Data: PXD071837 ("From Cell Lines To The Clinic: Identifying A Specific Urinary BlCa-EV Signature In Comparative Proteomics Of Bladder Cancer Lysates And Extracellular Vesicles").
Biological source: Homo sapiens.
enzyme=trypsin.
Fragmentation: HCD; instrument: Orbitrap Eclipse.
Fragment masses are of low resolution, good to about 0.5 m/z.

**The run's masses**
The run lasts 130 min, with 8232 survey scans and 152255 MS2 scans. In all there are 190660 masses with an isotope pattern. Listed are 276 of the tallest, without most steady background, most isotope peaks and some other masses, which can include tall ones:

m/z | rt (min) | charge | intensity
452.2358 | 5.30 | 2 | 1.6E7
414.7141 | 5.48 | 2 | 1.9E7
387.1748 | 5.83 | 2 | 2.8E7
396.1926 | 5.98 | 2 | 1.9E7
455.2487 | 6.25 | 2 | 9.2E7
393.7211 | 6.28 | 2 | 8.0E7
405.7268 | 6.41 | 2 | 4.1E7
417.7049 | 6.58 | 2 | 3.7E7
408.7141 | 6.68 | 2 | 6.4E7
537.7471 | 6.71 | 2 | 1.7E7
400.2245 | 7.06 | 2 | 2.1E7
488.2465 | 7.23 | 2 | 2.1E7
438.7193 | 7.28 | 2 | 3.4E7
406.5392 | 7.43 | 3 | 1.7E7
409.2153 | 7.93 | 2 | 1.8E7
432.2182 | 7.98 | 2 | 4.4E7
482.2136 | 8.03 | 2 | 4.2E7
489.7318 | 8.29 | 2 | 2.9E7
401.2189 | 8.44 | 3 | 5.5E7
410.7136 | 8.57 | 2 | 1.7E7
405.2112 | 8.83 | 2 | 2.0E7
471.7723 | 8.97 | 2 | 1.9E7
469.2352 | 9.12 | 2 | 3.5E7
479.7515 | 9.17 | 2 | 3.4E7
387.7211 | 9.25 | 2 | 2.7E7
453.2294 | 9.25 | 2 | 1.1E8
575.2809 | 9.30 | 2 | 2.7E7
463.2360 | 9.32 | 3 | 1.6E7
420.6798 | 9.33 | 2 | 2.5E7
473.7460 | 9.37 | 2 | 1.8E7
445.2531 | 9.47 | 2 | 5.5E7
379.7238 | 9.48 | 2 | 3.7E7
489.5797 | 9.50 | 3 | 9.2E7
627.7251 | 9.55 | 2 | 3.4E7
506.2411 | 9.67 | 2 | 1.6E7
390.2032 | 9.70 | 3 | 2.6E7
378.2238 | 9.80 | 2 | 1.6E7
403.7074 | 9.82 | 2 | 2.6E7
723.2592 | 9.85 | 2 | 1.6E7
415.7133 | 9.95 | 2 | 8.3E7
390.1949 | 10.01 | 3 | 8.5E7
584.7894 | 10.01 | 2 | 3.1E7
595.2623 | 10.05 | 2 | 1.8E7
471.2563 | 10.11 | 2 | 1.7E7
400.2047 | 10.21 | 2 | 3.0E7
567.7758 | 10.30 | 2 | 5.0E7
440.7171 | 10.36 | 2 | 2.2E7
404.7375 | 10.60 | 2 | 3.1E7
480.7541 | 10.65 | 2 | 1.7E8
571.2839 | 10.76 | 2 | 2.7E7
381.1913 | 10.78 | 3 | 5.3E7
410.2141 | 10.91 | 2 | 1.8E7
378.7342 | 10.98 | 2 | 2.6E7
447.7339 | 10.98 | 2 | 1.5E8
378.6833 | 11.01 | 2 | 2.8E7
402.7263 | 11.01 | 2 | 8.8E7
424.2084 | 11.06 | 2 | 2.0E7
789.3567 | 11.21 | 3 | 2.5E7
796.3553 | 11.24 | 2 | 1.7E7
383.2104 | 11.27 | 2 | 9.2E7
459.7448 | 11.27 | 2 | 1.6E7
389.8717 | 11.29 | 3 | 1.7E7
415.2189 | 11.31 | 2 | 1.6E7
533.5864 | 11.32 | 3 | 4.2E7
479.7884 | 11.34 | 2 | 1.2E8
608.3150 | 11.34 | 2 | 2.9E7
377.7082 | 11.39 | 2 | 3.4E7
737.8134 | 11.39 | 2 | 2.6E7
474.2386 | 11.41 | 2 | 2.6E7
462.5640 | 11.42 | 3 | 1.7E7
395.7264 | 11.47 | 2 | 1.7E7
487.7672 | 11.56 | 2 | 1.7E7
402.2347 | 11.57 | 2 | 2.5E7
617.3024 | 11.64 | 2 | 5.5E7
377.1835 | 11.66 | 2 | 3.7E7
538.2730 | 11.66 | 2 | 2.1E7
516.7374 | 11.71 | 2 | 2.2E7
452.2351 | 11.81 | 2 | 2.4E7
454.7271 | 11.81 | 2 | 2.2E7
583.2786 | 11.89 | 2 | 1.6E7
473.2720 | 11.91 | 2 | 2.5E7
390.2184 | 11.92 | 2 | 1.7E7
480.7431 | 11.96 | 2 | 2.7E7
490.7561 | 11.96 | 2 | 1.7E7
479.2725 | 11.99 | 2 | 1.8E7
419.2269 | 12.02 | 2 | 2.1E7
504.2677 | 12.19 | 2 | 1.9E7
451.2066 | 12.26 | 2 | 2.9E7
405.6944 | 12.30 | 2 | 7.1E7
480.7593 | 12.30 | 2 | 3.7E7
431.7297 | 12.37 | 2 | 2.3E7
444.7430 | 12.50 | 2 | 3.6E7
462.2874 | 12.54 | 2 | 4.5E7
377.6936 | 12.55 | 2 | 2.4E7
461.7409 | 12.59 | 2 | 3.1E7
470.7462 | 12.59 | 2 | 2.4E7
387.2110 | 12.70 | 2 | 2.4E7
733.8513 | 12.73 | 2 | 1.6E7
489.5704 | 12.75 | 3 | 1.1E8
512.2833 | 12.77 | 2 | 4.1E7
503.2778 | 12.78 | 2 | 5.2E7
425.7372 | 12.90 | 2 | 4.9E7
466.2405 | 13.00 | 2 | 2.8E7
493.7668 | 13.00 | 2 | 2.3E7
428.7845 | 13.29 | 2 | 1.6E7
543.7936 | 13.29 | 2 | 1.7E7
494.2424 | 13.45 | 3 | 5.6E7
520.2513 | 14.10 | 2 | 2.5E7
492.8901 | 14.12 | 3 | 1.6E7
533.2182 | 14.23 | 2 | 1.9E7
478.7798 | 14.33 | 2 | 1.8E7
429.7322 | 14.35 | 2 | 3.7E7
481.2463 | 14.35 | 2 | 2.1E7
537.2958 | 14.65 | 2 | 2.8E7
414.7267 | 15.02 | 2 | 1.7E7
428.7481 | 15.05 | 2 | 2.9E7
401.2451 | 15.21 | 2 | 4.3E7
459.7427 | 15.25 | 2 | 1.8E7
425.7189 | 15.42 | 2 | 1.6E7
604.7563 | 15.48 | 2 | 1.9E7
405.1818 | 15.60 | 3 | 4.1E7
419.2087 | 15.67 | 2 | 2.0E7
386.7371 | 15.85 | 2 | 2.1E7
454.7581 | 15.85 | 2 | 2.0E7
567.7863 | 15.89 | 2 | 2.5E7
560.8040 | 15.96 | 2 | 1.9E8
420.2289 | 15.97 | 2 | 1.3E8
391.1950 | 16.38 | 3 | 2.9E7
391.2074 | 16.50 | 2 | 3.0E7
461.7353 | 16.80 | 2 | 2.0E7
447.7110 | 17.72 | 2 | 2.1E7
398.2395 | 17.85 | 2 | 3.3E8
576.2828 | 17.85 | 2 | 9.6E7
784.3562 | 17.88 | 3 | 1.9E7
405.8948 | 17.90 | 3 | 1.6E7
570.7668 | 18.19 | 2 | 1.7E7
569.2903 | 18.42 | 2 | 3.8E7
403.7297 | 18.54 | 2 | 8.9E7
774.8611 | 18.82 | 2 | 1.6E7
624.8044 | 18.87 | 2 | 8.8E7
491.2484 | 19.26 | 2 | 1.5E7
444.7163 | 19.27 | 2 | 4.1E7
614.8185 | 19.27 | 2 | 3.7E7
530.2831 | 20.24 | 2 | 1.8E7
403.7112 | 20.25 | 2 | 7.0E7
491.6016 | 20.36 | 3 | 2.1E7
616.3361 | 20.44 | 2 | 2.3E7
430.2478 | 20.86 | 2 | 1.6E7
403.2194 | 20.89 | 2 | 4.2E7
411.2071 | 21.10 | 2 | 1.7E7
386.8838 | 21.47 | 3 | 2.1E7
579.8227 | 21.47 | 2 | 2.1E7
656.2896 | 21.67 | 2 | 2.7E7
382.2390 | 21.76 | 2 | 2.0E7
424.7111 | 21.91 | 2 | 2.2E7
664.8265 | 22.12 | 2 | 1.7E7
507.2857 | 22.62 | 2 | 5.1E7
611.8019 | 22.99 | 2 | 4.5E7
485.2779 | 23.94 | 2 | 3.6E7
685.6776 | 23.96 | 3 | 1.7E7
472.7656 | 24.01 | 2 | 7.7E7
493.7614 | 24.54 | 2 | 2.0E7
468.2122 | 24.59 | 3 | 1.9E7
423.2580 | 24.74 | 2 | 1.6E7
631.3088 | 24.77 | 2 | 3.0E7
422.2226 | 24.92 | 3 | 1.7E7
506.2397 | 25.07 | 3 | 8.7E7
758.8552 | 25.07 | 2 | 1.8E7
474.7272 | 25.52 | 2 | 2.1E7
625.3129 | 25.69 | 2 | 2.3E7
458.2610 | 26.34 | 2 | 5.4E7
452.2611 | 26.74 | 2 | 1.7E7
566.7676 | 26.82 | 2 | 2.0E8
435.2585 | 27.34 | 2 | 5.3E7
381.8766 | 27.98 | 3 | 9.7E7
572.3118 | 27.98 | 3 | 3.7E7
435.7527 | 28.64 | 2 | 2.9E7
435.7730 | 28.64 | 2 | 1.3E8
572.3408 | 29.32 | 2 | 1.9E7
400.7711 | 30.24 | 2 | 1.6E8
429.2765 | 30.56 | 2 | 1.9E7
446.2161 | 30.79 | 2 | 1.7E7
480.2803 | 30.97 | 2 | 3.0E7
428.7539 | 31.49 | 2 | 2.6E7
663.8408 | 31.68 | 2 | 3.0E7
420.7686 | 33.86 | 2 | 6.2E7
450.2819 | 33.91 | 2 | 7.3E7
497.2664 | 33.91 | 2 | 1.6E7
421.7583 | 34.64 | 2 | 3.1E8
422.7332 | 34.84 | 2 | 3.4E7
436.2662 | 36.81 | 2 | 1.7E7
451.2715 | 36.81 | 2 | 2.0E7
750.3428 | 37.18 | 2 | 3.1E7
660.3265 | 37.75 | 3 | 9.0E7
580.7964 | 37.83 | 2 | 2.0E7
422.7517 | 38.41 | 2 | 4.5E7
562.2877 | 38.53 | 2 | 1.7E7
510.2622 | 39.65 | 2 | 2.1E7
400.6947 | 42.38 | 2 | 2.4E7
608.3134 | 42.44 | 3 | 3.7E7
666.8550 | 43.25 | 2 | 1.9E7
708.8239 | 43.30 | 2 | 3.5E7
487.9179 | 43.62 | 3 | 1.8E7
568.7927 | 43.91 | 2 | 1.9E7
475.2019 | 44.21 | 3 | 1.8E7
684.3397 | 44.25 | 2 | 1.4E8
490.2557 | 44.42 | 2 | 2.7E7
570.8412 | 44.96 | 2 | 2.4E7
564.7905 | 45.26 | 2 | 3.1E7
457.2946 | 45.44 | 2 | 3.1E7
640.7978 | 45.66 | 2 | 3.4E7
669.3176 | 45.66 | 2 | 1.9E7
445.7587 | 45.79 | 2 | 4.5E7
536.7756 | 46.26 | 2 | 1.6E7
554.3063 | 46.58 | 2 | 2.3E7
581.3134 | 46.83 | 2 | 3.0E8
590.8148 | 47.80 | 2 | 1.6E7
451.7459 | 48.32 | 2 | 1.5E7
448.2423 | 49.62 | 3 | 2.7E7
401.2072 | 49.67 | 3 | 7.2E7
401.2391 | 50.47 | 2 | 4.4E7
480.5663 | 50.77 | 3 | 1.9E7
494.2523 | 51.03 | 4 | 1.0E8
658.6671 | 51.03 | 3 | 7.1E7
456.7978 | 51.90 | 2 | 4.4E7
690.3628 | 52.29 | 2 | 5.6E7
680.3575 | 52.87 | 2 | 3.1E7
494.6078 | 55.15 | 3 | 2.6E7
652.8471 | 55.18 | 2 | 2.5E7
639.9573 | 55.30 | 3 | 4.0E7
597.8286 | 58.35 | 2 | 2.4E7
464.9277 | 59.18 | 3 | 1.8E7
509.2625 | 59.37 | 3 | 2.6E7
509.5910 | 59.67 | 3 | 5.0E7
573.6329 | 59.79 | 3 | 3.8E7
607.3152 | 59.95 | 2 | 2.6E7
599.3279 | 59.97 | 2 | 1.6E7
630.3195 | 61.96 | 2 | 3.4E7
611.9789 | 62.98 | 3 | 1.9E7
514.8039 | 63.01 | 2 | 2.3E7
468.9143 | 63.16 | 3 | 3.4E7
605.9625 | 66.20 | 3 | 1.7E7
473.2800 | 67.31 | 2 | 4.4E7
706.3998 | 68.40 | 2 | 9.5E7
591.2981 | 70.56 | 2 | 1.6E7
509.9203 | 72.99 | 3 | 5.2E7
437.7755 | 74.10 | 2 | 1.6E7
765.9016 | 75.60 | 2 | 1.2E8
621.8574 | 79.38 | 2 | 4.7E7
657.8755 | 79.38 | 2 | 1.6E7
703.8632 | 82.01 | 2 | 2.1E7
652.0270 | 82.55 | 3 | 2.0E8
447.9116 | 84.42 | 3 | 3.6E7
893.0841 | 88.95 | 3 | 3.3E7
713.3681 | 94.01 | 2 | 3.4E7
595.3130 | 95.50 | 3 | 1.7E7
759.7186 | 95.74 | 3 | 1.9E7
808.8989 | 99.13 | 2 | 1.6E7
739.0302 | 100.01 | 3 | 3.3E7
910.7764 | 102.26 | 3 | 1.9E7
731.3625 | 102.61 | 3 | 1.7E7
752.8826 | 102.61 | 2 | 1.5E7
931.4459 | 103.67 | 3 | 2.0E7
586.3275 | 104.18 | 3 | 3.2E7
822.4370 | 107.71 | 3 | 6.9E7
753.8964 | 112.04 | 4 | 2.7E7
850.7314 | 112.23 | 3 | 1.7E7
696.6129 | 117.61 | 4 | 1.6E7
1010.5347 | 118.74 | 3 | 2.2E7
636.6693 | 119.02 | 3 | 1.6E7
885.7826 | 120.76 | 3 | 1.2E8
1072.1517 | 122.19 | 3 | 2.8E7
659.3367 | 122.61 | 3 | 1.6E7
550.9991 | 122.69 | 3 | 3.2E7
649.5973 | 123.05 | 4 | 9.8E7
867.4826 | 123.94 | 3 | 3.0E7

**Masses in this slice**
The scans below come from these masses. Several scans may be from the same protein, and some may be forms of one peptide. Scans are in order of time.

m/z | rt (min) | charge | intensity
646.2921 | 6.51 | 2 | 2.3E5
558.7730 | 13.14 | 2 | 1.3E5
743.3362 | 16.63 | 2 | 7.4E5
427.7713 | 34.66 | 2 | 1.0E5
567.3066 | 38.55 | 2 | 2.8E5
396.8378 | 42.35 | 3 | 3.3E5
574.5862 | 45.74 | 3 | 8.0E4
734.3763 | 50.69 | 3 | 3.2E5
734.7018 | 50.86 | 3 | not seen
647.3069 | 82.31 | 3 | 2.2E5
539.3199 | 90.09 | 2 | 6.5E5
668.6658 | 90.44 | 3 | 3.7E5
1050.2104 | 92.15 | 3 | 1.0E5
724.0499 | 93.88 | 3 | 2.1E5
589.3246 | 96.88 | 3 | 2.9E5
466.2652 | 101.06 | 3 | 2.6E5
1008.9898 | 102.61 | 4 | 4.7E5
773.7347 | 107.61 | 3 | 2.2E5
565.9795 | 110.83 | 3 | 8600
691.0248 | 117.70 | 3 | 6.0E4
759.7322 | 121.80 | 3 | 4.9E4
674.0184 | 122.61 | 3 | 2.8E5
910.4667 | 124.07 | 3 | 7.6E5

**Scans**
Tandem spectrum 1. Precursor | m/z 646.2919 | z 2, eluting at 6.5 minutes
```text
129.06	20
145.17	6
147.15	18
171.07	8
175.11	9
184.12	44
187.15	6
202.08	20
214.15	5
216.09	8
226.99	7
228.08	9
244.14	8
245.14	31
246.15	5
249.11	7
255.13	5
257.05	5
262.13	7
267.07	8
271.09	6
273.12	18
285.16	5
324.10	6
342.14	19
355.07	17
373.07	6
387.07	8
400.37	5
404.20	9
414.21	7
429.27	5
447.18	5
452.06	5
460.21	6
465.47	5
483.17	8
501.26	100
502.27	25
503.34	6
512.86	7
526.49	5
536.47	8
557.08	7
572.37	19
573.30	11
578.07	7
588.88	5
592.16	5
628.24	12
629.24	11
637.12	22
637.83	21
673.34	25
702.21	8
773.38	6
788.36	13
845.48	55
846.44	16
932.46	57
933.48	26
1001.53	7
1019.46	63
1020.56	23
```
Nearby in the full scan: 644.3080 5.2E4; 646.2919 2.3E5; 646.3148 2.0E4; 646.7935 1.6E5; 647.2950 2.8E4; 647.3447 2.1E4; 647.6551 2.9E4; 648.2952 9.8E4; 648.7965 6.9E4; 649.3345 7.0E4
Assigned peaks: 147.15 y1 | 262.13 y2 | 404.20 y4 | 501.26 y5 | 572.37 y6 | 673.34 y7 | 788.36 y8 | 845.48 y9 | 932.46 y10 | 1019.46 y11 | 145.17 b2 | 202.08 b3 | 273.12 b4 | 447.18 b6 | 129.06 y1-H2O | 244.14 y2-H2O | 483.17 y5-H2O | 1001.53 y11-H2O | 184.12 b3-H2O | 255.13 b4-H2O | 342.14 b5-H2O | 429.27 b6-H2O | 702.21 b9-H2O | 773.38 b10-H2O | 245.14 a4 or y2-NH3 | 637.12 precursor-H2O 2+ | 502.27 y5 M+1 | 846.44 y9 M+1 | 933.48 y10 M+1 | 1020.56 y11 M+1
Best hit: GSGASSGDTAPAADK
Conf.: confident, 99%
Source protein: Alpha-1,2-mannosyltransferase ALG9 (ALG9, Q9H6U8)

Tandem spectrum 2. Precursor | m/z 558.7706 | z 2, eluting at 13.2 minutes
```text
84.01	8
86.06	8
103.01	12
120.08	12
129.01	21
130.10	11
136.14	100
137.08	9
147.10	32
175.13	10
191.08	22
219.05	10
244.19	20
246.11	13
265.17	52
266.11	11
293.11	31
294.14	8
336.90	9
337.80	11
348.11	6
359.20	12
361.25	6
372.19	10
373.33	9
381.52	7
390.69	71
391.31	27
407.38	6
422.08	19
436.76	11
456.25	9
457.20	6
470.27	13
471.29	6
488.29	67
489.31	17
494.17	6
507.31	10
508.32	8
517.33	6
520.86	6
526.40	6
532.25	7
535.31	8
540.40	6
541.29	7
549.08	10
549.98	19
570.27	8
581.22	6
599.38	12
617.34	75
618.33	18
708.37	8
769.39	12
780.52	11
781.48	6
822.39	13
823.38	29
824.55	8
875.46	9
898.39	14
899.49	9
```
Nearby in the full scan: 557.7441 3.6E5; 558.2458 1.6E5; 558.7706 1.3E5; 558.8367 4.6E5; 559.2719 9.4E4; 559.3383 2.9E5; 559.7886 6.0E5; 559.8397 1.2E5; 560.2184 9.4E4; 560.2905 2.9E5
Assigned peaks: 147.10 y1 | 244.19 y2 | 359.20 y3 | 456.25 y4 | 570.27 y5 | 769.39 y7 | 898.39 y8 | 219.05 b2 | 348.11 b3 | 129.01 y1-H2O | 191.08 a2 | 391.31 a4 | 549.98 precursor-H2O 2+ | 120.08 imm. F | 899.49 y8 M+1
Best hit: AFEAQNPDPK
Conf.: fairly confident, 90%
Source protein: 2-(3-amino-3-carboxypropyl)histidine synthase subunit 2 (DPH2, Q9BQC3)

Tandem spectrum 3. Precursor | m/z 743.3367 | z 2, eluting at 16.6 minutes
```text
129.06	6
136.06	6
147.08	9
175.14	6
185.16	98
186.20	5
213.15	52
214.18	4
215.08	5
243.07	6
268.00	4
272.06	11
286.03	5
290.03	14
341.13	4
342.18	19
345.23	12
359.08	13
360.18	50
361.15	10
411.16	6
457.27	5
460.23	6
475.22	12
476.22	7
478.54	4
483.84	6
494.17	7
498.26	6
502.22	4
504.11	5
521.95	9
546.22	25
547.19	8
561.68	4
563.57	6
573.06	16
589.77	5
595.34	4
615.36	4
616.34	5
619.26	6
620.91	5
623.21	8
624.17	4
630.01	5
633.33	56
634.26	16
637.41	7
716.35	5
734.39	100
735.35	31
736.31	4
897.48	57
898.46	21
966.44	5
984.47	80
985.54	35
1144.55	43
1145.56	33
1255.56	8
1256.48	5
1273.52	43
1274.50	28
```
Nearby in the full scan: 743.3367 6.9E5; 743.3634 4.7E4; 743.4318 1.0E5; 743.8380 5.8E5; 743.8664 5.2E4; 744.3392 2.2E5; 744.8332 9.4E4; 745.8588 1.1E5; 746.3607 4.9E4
Assigned peaks: 175.14 y1 | 360.18 y3 | 475.22 y4 | 546.22 y5 | 633.33 y6 | 897.48 y8 | 984.47 y9 | 1144.55 y10 | 573.06 y10 2+ | 1273.52 y11 | 637.41 y11 2+ | 213.15 b2 | 342.18 b3 | 502.22 b4 | 457.27 y4-H2O | 615.36 y6-H2O | 616.34 y6-NH3 | 716.35 y7-H2O | 966.44 y9-H2O | 1255.56 y11-H2O | 185.16 a2 | 136.06 imm. Y | 361.15 y3 M+1 | 547.19 y5 M+1 | 634.26 y6 M+1 | 898.46 y8 M+1 | 985.54 y9 M+1 | 1145.56 y10 M+1 | 1274.50 y11 M+1
Best hit: VIEC[Carbamidomethyl]SYTSADGQR
Conf.: confident, 99%
Source protein: 7-dehydrocholesterol reductase (DHCR7, Q9UBM7)

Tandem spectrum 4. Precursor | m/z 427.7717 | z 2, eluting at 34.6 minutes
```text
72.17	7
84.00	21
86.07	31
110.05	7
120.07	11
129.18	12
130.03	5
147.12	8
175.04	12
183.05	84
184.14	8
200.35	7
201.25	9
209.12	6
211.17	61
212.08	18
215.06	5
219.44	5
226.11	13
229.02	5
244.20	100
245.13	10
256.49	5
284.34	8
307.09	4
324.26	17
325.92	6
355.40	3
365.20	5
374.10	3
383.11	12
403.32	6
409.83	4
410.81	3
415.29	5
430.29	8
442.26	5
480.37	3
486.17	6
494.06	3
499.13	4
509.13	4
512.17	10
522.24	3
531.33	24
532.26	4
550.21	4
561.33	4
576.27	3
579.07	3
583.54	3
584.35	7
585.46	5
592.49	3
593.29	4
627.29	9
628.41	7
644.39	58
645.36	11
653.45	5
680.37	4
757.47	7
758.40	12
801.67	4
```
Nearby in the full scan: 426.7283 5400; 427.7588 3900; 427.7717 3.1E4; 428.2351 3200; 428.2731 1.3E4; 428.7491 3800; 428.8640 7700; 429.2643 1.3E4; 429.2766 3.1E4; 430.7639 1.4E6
Assigned peaks: 147.12 y1 | 244.20 y2 | 430.29 y4 | 531.33 y5 | 644.39 y6 | 757.47 y7 | 211.17 b2 | 324.26 b3 | 129.18 y1-H2O | 226.11 y2-H2O | 627.29 y6-NH3 | 593.29 b6-H2O | 183.05 a2 | 72.17 imm. V | 86.07 imm. L/I | 532.26 y5 M+1 | 645.36 y6 M+1
Best hit: PIITSVPK
Conf.: confident, 99%
Source protein: Chromosome transmission fidelity protein 8 homolog (CHTF8, P0CG13)

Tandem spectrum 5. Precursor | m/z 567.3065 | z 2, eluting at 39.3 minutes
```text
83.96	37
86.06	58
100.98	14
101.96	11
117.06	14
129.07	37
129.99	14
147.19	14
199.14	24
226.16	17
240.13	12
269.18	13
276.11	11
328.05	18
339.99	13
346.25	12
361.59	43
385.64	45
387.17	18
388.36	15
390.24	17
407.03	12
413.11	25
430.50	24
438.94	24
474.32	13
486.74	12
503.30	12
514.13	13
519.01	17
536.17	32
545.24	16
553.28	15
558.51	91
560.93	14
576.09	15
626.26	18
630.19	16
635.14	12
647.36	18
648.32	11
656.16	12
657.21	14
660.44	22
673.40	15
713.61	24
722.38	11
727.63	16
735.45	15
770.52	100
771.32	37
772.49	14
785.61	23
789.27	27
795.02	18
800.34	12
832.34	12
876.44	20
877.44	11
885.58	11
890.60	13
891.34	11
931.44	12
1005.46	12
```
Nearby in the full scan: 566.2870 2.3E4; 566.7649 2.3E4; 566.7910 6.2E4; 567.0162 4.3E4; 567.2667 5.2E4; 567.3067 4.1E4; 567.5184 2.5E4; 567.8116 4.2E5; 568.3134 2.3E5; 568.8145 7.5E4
Assigned peaks: 147.19 y1 | 361.59 y3 | 876.44 y8 | 438.94 y8 2+ | 1005.46 y9 | 503.30 y9 2+ | 129.07 y1-H2O | 240.13 b2-H2O | 328.05 b3-NH3 | 100.98 a1 | 474.32 y4 or b4 | 660.44 y6 or b6 | 558.51 precursor-H2O 2+ | 86.06 imm. L/I | 877.44 y8 M+1
Best hit: QESESVLTLK
Conf.: confident, 99%
Source protein: Serine/threonine-protein phosphatase 2B catalytic subunit gamma isoform (PPP3CC, P48454)

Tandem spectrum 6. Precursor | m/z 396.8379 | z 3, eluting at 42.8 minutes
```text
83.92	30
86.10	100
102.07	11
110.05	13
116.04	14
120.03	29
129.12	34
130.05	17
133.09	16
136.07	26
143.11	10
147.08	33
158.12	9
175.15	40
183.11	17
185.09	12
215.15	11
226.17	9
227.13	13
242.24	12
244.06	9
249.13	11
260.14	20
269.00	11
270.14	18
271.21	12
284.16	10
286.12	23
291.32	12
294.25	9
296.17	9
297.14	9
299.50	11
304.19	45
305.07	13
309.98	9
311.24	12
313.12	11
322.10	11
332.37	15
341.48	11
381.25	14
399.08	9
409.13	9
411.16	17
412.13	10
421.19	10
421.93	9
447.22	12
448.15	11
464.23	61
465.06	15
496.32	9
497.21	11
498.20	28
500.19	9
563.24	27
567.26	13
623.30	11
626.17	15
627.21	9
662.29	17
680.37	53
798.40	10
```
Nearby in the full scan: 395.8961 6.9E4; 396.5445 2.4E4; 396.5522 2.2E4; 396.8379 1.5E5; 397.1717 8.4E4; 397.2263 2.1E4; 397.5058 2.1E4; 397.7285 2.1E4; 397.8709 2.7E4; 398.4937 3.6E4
Assigned peaks: 798.40 b9 | 147.08 a2 | 175.15 y1 or b2 | 244.06 b3-H2O or y2-H2O | 464.23 y9 2+ or b10 2+
Best hit: SSSSTSSSSESR
Conf.: doubtful, 30%
Not ruled out: KDWYSDC[Carbamidomethyl]SK (doubtful, 25%)
The fragments do not clearly separate these candidates.
Source protein: Pinin (PNN, Q9H307), if the peptide is right

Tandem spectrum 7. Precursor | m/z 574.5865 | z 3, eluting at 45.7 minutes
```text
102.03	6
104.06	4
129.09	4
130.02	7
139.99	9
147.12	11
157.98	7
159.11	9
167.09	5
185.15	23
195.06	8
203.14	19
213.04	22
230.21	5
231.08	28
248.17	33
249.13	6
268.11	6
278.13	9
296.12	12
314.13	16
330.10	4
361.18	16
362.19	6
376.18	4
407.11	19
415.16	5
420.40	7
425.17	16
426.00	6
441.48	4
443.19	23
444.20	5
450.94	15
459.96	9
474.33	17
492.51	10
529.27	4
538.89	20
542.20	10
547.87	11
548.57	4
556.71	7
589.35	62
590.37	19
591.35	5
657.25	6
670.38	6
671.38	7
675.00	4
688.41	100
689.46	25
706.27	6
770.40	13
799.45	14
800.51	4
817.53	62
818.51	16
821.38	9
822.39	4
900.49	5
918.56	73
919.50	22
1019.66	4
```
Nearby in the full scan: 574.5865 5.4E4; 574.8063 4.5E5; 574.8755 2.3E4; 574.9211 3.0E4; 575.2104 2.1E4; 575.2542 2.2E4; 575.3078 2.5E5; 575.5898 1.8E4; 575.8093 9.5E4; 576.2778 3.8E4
Assigned peaks: 147.12 y1 | 296.12 y5 2+ | 706.27 y6 | 821.38 y7 | 671.38 y11 2+ | 817.53 y14 2+ | 770.40 b7 | 130.02 y1-NH3 | 159.11 a2 | 104.06 imm. M | 822.39 y7 M+1
Best hit: SVGHIFEMDDNDSQK
Conf.: fairly confident, 95%
Source protein: NGFI-A-binding protein 2 (NAB2, Q15742)

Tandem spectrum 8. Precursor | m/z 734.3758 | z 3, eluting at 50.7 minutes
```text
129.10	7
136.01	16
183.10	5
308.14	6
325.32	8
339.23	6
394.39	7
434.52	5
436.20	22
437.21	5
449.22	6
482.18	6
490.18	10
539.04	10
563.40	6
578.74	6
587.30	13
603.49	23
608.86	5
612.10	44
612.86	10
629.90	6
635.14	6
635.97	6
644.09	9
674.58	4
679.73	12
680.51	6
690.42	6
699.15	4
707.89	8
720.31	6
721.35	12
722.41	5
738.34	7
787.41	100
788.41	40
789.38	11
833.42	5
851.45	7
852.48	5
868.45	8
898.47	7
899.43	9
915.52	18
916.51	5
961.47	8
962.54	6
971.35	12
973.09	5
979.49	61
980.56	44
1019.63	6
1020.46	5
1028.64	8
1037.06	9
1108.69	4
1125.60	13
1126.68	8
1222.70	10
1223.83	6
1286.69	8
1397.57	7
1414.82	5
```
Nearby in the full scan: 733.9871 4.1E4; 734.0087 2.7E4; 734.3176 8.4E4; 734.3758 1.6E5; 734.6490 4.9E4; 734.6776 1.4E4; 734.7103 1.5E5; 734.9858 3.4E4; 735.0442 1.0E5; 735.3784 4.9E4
Assigned peaks: 690.42 y6 | 787.41 y7 | 394.39 y7 2+ | 915.52 y8 | 1028.64 y9 | 1125.60 y10 | 563.40 y10 2+ | 1222.70 y11 | 612.10 y11 2+ | 722.41 b6 | 851.45 b7 | 979.49 b8 | 490.18 b8 2+ | 539.04 b9 2+ | 587.30 b10 2+ | 1286.69 b11 | 644.09 b11 2+ | 1414.82 b12 | 707.89 b12 2+ | 833.42 b7-H2O | 961.47 b8-H2O | 603.49 y5 or y11-NH3 2+ | 788.41 y7 M+1 | 1126.68 y10 M+1 | 1223.83 y11 M+1
Best hit: LQQQHSEQPPLQPSPVMTR
Conf.: confident, 99%
Source protein: Torsin-1A-interacting protein 1 (TOR1AIP1, Q5JTV8)

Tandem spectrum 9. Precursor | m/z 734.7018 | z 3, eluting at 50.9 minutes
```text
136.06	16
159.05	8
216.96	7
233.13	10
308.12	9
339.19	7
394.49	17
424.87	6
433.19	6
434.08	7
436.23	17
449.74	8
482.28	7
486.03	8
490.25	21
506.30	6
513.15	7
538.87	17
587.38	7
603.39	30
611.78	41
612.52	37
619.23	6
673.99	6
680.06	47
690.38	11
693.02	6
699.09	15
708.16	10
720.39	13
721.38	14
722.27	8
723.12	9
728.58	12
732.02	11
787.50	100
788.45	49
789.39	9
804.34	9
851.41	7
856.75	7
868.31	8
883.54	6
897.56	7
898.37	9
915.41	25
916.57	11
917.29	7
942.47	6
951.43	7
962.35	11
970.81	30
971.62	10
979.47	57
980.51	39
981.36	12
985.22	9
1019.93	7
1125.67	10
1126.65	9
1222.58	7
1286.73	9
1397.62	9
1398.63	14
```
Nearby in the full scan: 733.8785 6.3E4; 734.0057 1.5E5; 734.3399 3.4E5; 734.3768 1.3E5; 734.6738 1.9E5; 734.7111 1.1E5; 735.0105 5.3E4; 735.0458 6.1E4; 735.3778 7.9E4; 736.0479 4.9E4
Assigned peaks: 506.30 y4 | 603.39 y5 | 690.38 y6 | 787.50 y7 | 394.49 y7 2+ | 915.41 y8 | 1125.67 y10 | 1222.58 y11 | 611.78 y11 2+ | 851.41 b7 | 979.47 b8 | 490.25 b8 2+ | 538.87 b9 2+ | 587.38 b10 2+ | 1286.73 b11 | 708.16 b12 2+ | 897.56 y8-H2O | 699.09 b12-H2O 2+ | 951.43 a8 | 898.37 b16 2+ or y8-NH3 | 728.58 precursor-H2O 3+ | 788.45 y7 M+1
Best hit: LQQQHSEQPPLQPSPVMTR isolated at M+1
Conf.: leaning, 80%
Source protein: Torsin-1A-interacting protein 1 (TOR1AIP1, Q5JTV8), if the peptide is right

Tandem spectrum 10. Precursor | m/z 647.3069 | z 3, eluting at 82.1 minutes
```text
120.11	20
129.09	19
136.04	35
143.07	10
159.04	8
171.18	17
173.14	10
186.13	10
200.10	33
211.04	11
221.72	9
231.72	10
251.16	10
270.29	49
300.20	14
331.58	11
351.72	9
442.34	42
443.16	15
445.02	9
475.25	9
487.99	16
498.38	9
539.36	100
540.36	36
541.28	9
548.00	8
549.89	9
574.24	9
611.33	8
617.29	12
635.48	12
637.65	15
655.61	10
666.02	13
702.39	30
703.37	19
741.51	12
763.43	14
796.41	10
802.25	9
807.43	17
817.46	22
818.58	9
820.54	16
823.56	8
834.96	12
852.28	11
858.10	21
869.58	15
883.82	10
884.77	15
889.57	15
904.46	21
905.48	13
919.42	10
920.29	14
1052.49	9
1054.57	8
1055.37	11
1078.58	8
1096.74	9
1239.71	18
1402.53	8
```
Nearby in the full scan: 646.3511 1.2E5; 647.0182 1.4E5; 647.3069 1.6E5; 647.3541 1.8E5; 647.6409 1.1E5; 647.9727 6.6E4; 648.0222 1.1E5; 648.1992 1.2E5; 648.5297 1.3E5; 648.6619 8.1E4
Assigned peaks: 173.14 y3 2+ | 442.34 y4 | 221.72 y4 2+ | 539.36 y5 | 270.29 y5 2+ | 702.39 y6 | 351.72 y6 2+ | 817.46 y7 | 904.46 y8 | 186.13 b2 | 574.24 b5 | 802.25 b7 | 820.54 y14-H2O 2+ | 120.11 imm. F | 136.04 imm. Y | 443.16 y4 M+1 | 540.36 y5 M+1 | 818.58 y7 M+1 | 905.48 y8 M+1
Best hit: GKPMC[Carbamidomethyl]VESFSDYPPLGR
Conf.: confident, 99%
Source protein: Elongation factor 1-alpha 1 (EEF1A1, P68104) (or a close relative)

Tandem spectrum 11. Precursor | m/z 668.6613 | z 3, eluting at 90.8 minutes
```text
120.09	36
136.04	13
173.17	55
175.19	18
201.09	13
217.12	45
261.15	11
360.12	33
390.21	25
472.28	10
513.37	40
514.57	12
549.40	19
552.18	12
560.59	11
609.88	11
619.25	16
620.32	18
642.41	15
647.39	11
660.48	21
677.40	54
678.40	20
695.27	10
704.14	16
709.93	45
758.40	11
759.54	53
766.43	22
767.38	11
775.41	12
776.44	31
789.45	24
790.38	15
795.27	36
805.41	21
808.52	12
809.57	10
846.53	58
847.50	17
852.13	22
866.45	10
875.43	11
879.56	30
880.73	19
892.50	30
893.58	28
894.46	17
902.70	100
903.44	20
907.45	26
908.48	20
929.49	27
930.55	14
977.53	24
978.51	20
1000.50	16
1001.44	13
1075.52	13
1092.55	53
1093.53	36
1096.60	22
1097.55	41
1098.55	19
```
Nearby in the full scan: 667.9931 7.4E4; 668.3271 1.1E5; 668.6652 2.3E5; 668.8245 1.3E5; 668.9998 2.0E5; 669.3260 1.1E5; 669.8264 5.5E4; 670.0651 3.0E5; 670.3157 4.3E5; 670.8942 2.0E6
Assigned peaks: 173.17 b3 2+ | 647.39 b7 | 775.41 b8 | 903.44 b9 | 552.18 b11 2+ | 660.48 b13 2+ | 929.49 b17 2+ | 390.21 y3-H2O | 472.28 b5-NH3 | 758.40 y13 2+ or b8-NH3 | 120.09 imm. F | 136.04 imm. Y
Best hit: DKTGSSAQKSLSEYNNFK
Conf.: confident, 98%
Source protein: DNA-directed RNA polymerase II subunit RPB1 (POLR2A, P24928)

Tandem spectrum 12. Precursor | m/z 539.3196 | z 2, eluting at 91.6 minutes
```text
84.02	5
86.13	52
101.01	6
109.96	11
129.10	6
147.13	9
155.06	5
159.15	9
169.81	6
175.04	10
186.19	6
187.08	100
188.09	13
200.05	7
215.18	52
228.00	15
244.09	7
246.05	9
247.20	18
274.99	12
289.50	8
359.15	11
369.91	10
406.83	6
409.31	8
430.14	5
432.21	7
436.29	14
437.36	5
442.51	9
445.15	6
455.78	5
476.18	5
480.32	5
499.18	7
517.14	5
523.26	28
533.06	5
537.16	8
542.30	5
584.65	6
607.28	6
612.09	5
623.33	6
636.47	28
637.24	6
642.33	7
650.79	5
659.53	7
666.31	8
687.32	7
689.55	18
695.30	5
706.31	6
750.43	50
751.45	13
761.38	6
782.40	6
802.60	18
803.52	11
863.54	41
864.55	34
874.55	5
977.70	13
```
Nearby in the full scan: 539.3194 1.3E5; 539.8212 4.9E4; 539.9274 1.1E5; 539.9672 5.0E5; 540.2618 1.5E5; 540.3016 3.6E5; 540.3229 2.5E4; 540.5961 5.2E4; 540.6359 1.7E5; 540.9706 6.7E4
Assigned peaks: 147.13 y1 | 436.29 y4 | 523.26 y5 | 636.47 y6 | 750.43 y7 | 863.54 y8 | 215.18 b2 | 642.33 b6 | 129.10 y1-H2O | 187.08 a2 | 86.13 imm. L/I | 437.36 y4 M+1 | 751.45 y7 M+1
Best hit: TLINLSFAAK
Conf.: confident, 99%
Source protein: 7-dehydrocholesterol reductase (DHCR7, Q9UBM7)

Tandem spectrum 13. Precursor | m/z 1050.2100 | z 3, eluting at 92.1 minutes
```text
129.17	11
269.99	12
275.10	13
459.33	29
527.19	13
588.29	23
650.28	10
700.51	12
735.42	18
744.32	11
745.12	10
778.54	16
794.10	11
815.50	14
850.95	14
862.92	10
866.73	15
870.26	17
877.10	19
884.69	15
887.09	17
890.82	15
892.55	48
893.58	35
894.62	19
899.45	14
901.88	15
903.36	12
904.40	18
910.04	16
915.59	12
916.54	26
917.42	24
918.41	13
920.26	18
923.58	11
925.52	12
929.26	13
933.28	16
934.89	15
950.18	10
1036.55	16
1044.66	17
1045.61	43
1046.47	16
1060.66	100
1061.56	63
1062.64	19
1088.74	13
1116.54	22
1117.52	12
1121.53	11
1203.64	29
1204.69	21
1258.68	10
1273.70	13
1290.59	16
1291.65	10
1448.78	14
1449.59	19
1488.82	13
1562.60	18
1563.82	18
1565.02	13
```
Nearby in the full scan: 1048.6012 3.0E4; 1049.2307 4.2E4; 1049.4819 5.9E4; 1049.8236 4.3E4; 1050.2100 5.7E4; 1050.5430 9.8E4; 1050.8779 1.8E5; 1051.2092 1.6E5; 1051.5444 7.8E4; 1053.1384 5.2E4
Assigned peaks: 275.10 y2 | 459.33 y4 | 588.29 y5 | 815.50 y7 | 916.54 y8 | 1045.61 y9 | 1116.54 y10 | 1203.64 y11 | 1290.59 y12 | 1448.78 y14 | 778.54 b7 | 892.55 b8 | 1060.66 b10 | 744.32 b15 2+ | 794.10 b16 2+ | 850.95 b17 2+ | 129.17 y1-H2O | 1273.70 y12-NH3 | 735.42 b15-H2O 2+ | 893.58 b8 M+1 | 1046.47 y9 M+1 | 1061.56 b10 M+1 | 1117.52 y10 M+1 | 1204.69 y11 M+1 | 1291.65 y12 M+1
Best hit: KPTPIQLNPAPDGSAVNGTSSAETNLEALQK
Conf.: confident, 99%
Source protein: Dual specificity mitogen-activated protein kinase kinase 1 (MAP2K1, Q02750)

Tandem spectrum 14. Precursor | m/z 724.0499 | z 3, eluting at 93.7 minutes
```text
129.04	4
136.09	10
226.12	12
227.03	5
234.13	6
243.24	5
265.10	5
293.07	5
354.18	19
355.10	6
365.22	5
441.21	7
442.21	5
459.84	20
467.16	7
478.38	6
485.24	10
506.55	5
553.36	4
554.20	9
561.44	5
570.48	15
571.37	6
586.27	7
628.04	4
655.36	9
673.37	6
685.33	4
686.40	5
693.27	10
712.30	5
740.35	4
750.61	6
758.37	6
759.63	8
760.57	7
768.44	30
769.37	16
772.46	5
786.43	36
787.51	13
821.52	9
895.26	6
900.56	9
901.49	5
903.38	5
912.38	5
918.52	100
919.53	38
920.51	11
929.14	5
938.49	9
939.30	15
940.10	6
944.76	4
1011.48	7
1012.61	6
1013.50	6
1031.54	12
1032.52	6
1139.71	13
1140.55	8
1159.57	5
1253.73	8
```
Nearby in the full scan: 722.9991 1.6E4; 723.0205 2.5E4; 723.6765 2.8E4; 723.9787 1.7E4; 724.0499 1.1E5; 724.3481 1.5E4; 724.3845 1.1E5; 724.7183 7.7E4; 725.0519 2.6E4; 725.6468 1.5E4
Assigned peaks: 234.13 y2 | 365.22 y3 | 478.38 y4 | 821.52 y7 | 918.52 y8 | 459.84 y8 2+ | 1031.54 y9 | 1159.57 y10 | 693.27 y12 2+ | 485.24 b4 | 243.24 b4 2+ | 586.27 b5 | 673.37 b6 | 786.43 b7 | 1011.48 b9 | 1139.71 b10 | 570.48 b10 2+ | 354.18 b3-H2O | 655.36 b6-H2O | 768.44 b7-H2O | 355.10 b3-H2O M+1 | 769.37 b7-H2O M+1 | 787.51 b7 M+1 | 919.53 y8 M+1 | 1032.52 y9 M+1 | 1140.55 b10 M+1
Best hit: FSHLTSLPQQLPSQQLMSK
Conf.: confident, 99%
Source protein: La-related protein 1 (LARP1, Q6PKG0)

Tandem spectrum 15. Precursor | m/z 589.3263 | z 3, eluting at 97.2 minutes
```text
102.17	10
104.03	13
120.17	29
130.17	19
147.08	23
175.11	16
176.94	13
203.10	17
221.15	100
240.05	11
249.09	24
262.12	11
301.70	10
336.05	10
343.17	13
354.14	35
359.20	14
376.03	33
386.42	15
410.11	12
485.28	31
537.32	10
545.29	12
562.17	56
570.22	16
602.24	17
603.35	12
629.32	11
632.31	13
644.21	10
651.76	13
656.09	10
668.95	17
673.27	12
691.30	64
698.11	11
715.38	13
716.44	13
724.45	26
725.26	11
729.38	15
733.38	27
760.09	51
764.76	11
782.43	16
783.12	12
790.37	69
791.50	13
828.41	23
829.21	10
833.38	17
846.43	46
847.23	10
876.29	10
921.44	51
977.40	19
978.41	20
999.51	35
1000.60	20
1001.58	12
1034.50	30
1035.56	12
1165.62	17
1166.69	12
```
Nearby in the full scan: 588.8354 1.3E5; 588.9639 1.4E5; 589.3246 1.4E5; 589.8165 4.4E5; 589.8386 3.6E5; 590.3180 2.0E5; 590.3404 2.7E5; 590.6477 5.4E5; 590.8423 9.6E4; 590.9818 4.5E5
Assigned peaks: 175.11 y1 | 629.32 y5 | 760.09 y6 | 999.51 y9 | 668.95 y12 2+ | 733.38 y13 2+ | 782.43 y14 2+ | 833.38 y15 2+ | 203.10 b2 | 846.43 b8-H2O | 104.03 imm. M | 847.23 b8-H2O M+1 | 1000.60 y9 M+1
Best hit: TTVQLSHPAAMELVLR
Conf.: confident, 99%
Source protein: Kinesin-like protein KIF13A (KIF13A, Q9H1H9)

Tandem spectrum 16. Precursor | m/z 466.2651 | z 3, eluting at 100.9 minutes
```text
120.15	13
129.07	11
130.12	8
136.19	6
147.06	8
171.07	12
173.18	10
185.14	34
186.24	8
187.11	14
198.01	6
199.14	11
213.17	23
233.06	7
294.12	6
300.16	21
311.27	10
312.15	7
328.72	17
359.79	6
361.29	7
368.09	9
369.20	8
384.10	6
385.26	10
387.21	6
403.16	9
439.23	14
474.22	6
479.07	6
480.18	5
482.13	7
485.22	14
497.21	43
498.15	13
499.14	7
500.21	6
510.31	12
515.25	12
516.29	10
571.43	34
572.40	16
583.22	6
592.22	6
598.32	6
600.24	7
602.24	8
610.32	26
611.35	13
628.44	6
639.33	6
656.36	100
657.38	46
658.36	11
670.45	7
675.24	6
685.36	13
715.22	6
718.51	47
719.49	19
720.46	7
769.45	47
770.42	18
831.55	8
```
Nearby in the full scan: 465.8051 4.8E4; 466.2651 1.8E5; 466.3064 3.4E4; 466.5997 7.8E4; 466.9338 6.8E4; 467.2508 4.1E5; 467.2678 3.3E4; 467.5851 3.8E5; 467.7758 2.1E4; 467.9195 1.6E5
Assigned peaks: 147.06 y1 | 403.16 y3 | 628.44 y5 | 670.45 y11 2+ | 656.36 b6 | 328.72 b6 2+ | 769.45 b7 | 129.07 y1-H2O | 385.26 b7 2+ or y3-H2O | 657.38 b6 M+1 | 770.42 b7 M+1
Best hit: GQPDEELKPKKK
Conf.: confident, 98%
Source protein: Tyrosine--tRNA ligase, cytoplasmic (YARS1, P54577)

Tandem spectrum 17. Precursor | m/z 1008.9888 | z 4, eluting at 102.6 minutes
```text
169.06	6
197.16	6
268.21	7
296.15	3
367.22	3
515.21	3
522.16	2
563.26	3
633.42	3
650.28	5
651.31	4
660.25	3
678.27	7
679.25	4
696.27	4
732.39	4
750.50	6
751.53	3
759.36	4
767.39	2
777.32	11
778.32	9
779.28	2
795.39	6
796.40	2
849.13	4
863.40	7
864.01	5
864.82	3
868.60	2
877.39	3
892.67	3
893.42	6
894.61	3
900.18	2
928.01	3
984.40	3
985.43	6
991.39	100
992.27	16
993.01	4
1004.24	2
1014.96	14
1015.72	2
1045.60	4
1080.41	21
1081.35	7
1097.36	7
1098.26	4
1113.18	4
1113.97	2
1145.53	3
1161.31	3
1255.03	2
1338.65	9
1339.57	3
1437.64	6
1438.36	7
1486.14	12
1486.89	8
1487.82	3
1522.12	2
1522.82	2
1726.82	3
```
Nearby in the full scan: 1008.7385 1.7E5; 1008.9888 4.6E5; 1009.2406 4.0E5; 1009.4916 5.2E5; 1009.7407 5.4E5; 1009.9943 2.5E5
Assigned peaks: 650.28 y6 | 1726.82 y15 | 864.01 y15 2+ | 928.01 y16 2+ | 984.40 y17 2+ | 1338.65 y23 2+ | 1486.14 y26 2+ | 1014.96 y27 3+ | 1080.41 y29 3+ | 696.27 b7 | 795.39 b8 | 991.39 b10 | 877.39 y8-NH3 | 515.21 b6-H2O | 678.27 b7-H2O | 777.32 b8-H2O | 796.40 b8 M+1 | 992.27 b10 M+1
Best hit: GSESATYVPVAPPTPAWQPEIKPEPAWHDQ[Deamidated]DETSSVK
Conf.: doubtful, 20%
Not ruled out: GSESATYVPVAPPTPAWQPEIKPEPAWHDQDETSSVK isolated at M+1 (doubtful, 10%)
A deamidated peptide is hard to tell from a heavier isotope of the unmodified one.
Source protein: La-related protein 1 (LARP1, Q6PKG0), if the peptide is right

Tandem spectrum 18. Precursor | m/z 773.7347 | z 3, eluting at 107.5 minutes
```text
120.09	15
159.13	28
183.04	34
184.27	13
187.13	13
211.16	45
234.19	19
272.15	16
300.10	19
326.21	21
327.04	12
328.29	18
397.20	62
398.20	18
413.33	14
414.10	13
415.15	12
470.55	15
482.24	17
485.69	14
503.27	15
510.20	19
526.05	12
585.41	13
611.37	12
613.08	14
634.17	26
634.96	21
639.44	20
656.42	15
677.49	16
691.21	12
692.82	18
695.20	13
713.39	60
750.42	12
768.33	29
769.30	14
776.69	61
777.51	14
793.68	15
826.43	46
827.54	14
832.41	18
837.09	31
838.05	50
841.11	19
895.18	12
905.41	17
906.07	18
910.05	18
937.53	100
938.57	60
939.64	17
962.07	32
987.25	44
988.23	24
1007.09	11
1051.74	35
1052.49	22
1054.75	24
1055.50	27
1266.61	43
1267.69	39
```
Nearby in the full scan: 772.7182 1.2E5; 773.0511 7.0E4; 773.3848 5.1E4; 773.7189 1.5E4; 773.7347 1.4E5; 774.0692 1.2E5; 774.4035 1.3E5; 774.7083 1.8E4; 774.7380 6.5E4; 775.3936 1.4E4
Assigned peaks: 234.19 y2 | 656.42 y6 | 713.39 y7 | 826.43 y8 | 470.55 y9 2+ | 585.41 y11 2+ | 1266.61 y12 | 634.17 y12 2+ | 677.49 y13 2+ | 485.69 y14 3+ | 776.69 y15 2+ | 841.11 y16 2+ | 905.41 y17 2+ | 962.07 y18 2+ | 1055.50 y19 2+ | 211.16 b2 | 397.20 b3 | 510.20 b4 | 768.33 b6 | 987.25 b18 2+ | 750.42 b6-H2O | 183.04 a2 | 611.37 a5 | 159.13 imm. W | 398.20 b3 M+1 | 769.30 b6 M+1 | 827.54 y8 M+1 | 1267.69 y12 M+1
Best hit: PLWIEEPTSPDDILGHATISK
Conf.: confident, 99%
Source protein: Mitochondrial enolase superfamily member 1 (ENOSF1, Q7L5Y1)

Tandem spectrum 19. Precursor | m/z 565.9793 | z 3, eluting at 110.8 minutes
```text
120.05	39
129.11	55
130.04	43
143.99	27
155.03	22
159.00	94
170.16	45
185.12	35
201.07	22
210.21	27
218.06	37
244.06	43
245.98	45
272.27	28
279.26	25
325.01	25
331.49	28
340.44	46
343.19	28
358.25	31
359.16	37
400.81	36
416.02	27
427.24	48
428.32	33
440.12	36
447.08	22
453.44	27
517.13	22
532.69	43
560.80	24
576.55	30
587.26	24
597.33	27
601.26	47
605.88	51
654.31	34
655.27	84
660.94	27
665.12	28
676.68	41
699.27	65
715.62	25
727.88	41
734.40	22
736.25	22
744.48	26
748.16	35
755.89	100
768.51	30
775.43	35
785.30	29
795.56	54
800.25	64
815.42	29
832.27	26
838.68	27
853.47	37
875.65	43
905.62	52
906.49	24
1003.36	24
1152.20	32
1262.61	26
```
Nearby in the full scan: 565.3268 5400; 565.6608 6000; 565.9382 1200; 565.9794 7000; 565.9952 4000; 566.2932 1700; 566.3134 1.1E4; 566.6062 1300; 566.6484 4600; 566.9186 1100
Assigned peaks: 245.98 y2 | 359.16 y3 | 601.26 y5 | 358.25 y6 2+ | 427.24 y7 2+ | 576.55 y9 2+ | 655.27 y11 2+ | 699.27 y12 2+ | 755.89 y13 2+ | 775.43 b13 2+ | 517.13 a5 | 159.00 imm. W
Best hit: WLSTGLWHNLELVK
Conf.: confident, 99%
Source protein: Fanconi anemia group J protein (BRIP1, Q9BX63)

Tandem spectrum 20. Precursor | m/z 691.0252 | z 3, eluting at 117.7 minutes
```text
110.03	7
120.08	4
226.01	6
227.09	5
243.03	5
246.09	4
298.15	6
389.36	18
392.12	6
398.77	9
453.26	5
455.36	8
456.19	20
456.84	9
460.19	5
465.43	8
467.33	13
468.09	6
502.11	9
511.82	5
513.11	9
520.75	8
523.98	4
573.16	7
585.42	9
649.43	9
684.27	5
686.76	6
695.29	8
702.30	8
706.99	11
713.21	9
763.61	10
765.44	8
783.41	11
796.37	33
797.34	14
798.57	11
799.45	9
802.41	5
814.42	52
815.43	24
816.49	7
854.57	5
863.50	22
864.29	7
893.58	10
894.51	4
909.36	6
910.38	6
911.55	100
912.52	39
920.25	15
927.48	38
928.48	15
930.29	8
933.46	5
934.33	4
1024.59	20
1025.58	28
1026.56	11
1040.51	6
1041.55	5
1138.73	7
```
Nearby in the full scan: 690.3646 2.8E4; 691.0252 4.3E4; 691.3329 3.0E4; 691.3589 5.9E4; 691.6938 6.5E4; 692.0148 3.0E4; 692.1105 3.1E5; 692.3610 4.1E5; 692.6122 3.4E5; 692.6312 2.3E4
Assigned peaks: 796.37 b7 | 909.36 b8 | 1024.59 b9 | 513.11 b9 2+ | 110.03 imm. H
Best hit: FFSDVSILDLHQQLHSGK
Conf.: tentative, 60%
Not ruled out: C[Carbamidomethyl]PPTYPDVVPEIELKNAK isolated at M+1 (doubtful, 15%)
The fragments do not clearly separate these candidates.
Source protein: Zinc finger protein 284 (ZNF284, Q2VY69), if the peptide is right

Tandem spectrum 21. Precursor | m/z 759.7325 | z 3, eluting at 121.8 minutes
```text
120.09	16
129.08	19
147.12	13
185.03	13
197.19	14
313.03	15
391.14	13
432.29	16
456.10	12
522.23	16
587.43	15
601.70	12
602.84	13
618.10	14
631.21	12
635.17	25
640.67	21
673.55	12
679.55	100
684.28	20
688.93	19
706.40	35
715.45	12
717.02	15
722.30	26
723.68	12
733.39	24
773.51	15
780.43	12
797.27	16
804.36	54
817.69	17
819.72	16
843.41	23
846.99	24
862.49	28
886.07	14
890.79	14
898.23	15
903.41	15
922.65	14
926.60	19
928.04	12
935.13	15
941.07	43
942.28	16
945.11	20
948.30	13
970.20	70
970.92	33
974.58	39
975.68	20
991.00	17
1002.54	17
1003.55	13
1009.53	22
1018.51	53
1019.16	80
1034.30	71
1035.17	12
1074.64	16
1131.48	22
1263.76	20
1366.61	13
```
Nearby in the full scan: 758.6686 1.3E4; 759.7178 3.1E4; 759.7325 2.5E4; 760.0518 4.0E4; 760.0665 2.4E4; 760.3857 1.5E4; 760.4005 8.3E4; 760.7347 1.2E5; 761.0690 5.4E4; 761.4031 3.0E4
Assigned peaks: 147.12 y1 | 432.29 y3 | 733.39 y5 | 804.36 y6 | 903.41 y7 | 974.58 y8 | 602.84 y10 2+ | 717.02 y12 2+ | 846.99 y14 2+ | 890.79 y15 2+ | 941.07 y16 2+ | 991.00 y17 2+ | 1034.30 y18 2+ | 722.30 y19 3+ | 129.08 y1-H2O | 120.09 imm. F | 975.68 y8 M+1
Best hit: LPSVTSFILDTEAVAWDREK
Conf.: confident, 99%
Source protein: DNA ligase 1 (LIG1, P18858)

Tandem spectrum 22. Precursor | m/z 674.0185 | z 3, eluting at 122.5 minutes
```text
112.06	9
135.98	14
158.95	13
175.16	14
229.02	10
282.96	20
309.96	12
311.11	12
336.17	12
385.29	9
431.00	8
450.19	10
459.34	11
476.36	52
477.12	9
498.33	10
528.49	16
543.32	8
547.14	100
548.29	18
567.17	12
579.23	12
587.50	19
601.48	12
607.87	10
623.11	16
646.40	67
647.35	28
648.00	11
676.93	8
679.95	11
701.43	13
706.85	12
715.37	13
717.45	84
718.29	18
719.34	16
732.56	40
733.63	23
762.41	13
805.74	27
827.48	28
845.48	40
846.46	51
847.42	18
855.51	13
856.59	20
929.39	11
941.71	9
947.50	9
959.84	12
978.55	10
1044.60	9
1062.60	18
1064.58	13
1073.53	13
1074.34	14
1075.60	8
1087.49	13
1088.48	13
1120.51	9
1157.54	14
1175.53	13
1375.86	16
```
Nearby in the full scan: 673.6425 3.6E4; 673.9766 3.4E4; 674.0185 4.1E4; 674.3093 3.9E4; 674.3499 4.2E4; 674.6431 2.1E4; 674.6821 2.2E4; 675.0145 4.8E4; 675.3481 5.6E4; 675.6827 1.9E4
Against scan 21, this peptide measures about 257.14 Da lighter. Shifted by that mass: that scan's y3 to 175.16 (y1 here), y5 to 476.36 (y3 here), y6 to 547.14 (y4 here), y7 to 646.40 (y5 here), y8 to 717.45 (y6 here).
Assigned peaks: 175.16 y1 | 476.36 y3 | 547.14 y4 | 646.40 y5 | 717.45 y6 | 846.46 y7 | 947.50 y8 | 1062.60 y9 | 1175.53 y10 | 498.33 b5 | 732.56 b7 | 845.48 b8 | 1073.53 b10 | 827.48 b8-H2O | 528.49 b10-H2O 2+ | 548.29 y4 M+1 | 647.35 y5 M+1 | 718.29 y6 M+1 | 733.63 b7 M+1 | 847.42 y7 M+1
Best hit: LPSVTSFILDTEAVAWDR
Conf.: confident, 99%
Source protein: DNA ligase 1 (LIG1, P18858)

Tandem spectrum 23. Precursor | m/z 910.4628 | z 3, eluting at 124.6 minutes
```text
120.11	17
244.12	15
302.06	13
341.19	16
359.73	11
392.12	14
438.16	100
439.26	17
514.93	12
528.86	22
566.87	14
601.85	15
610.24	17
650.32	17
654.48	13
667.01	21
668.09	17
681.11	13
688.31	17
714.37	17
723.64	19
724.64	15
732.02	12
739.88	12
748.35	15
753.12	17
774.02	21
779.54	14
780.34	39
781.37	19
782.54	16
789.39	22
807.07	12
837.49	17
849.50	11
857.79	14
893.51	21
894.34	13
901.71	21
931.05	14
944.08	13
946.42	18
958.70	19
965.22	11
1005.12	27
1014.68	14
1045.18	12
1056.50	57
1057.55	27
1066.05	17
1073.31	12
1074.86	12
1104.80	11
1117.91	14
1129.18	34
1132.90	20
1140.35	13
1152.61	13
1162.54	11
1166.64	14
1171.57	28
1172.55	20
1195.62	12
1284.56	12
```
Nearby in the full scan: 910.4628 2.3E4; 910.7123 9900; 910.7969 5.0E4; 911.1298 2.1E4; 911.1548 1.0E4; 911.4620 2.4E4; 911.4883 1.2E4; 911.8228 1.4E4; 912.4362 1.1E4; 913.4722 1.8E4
Assigned peaks: 244.12 y2 | 341.19 y3 | 438.16 y4 | 780.34 y7 | 893.51 y8 | 1171.57 y10 | 1284.56 y11 | 667.01 b12 2+ | 723.64 b13 2+ | 714.37 b13-H2O 2+ | 528.86 b10 2+ or y9 2+ | 837.49 b15 2+ or y14 2+ | 1056.50 y9 or b10 | 120.11 imm. F | 439.26 y4 M+1 | 781.37 y7 M+1 | 894.34 y8 M+1 | 1172.55 y10 M+1
Best hit: GMDSRPPMAIFELLDYIVNEPPPK
Conf.: confident, 99%
Source protein: Dual specificity mitogen-activated protein kinase kinase 1 (MAP2K1, Q02750)

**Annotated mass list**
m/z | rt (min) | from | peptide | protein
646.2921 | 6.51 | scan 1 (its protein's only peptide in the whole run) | GSGASSGDTAPAADK | ALG9 (rests on one peptide)
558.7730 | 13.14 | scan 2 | AFEAQNPDPK | DPH2
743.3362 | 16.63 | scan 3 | VIEC[Carbamidomethyl]SYTSADGQR | DHCR7
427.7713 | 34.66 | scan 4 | PIITSVPK | CHTF8
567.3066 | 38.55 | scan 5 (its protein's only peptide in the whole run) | QESESVLTLK | PPP3CC (rests on one peptide)
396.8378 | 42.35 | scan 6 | SSSSTSSSSESR (only a guess) | PNN, if the peptide is right
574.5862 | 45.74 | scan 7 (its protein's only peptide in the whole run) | SVGHIFEMDDNDSQK | NAB2 (rests on one peptide)
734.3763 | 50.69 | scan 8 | LQQQHSEQPPLQPSPVMTR | TOR1AIP1
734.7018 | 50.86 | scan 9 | LQQQHSEQPPLQPSPVMTR isolated at M+1 (uncertain) | TOR1AIP1, if the peptide is right
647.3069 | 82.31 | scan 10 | GKPMC[Carbamidomethyl]VESFSDYPPLGR | EEF1A1 (or a close relative)
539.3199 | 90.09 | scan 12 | TLINLSFAAK | DHCR7
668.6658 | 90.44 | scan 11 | DKTGSSAQKSLSEYNNFK | POLR2A
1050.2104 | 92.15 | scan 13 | KPTPIQLNPAPDGSAVNGTSSAETNLEALQK | MAP2K1
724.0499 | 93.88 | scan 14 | FSHLTSLPQQLPSQQLMSK | LARP1
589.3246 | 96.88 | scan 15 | TTVQLSHPAAMELVLR | KIF13A
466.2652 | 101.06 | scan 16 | GQPDEELKPKKK | YARS1
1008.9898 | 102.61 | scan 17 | GSESATYVPVAPPTPAWQPEIKPEPAWHDQ[Deamidated]DETSSVK (only a guess) | LARP1, if the peptide is right
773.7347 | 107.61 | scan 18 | PLWIEEPTSPDDILGHATISK | ENOSF1
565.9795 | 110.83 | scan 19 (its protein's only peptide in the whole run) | WLSTGLWHNLELVK | BRIP1 (rests on one peptide)
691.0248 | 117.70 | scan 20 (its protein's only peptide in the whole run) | FFSDVSILDLHQQLHSGK (uncertain) | ZNF284, if the peptide is right (rests on one peptide)
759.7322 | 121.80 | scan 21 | LPSVTSFILDTEAVAWDREK | LIG1
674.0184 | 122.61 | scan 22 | LPSVTSFILDTEAVAWDR | LIG1
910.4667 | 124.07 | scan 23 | GMDSRPPMAIFELLDYIVNEPPPK | MAP2K1

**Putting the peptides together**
- Scans 3 and 12: 2 peptides of 7-dehydrocholesterol reductase (DHCR7, Q9UBM7). These scans cover residues 249-258 and 377-389 of its 475 residues.
- Scans 13 and 23: 2 peptides of Dual specificity mitogen-activated protein kinase kinase 1 (MAP2K1, Q02750). These scans cover residues 5-35 and 301-324 of its 393 residues.
- Scans 21 and 22: 2 peptides of DNA ligase 1 (LIG1, P18858). These scans cover residues 610-629 of its 919 residues.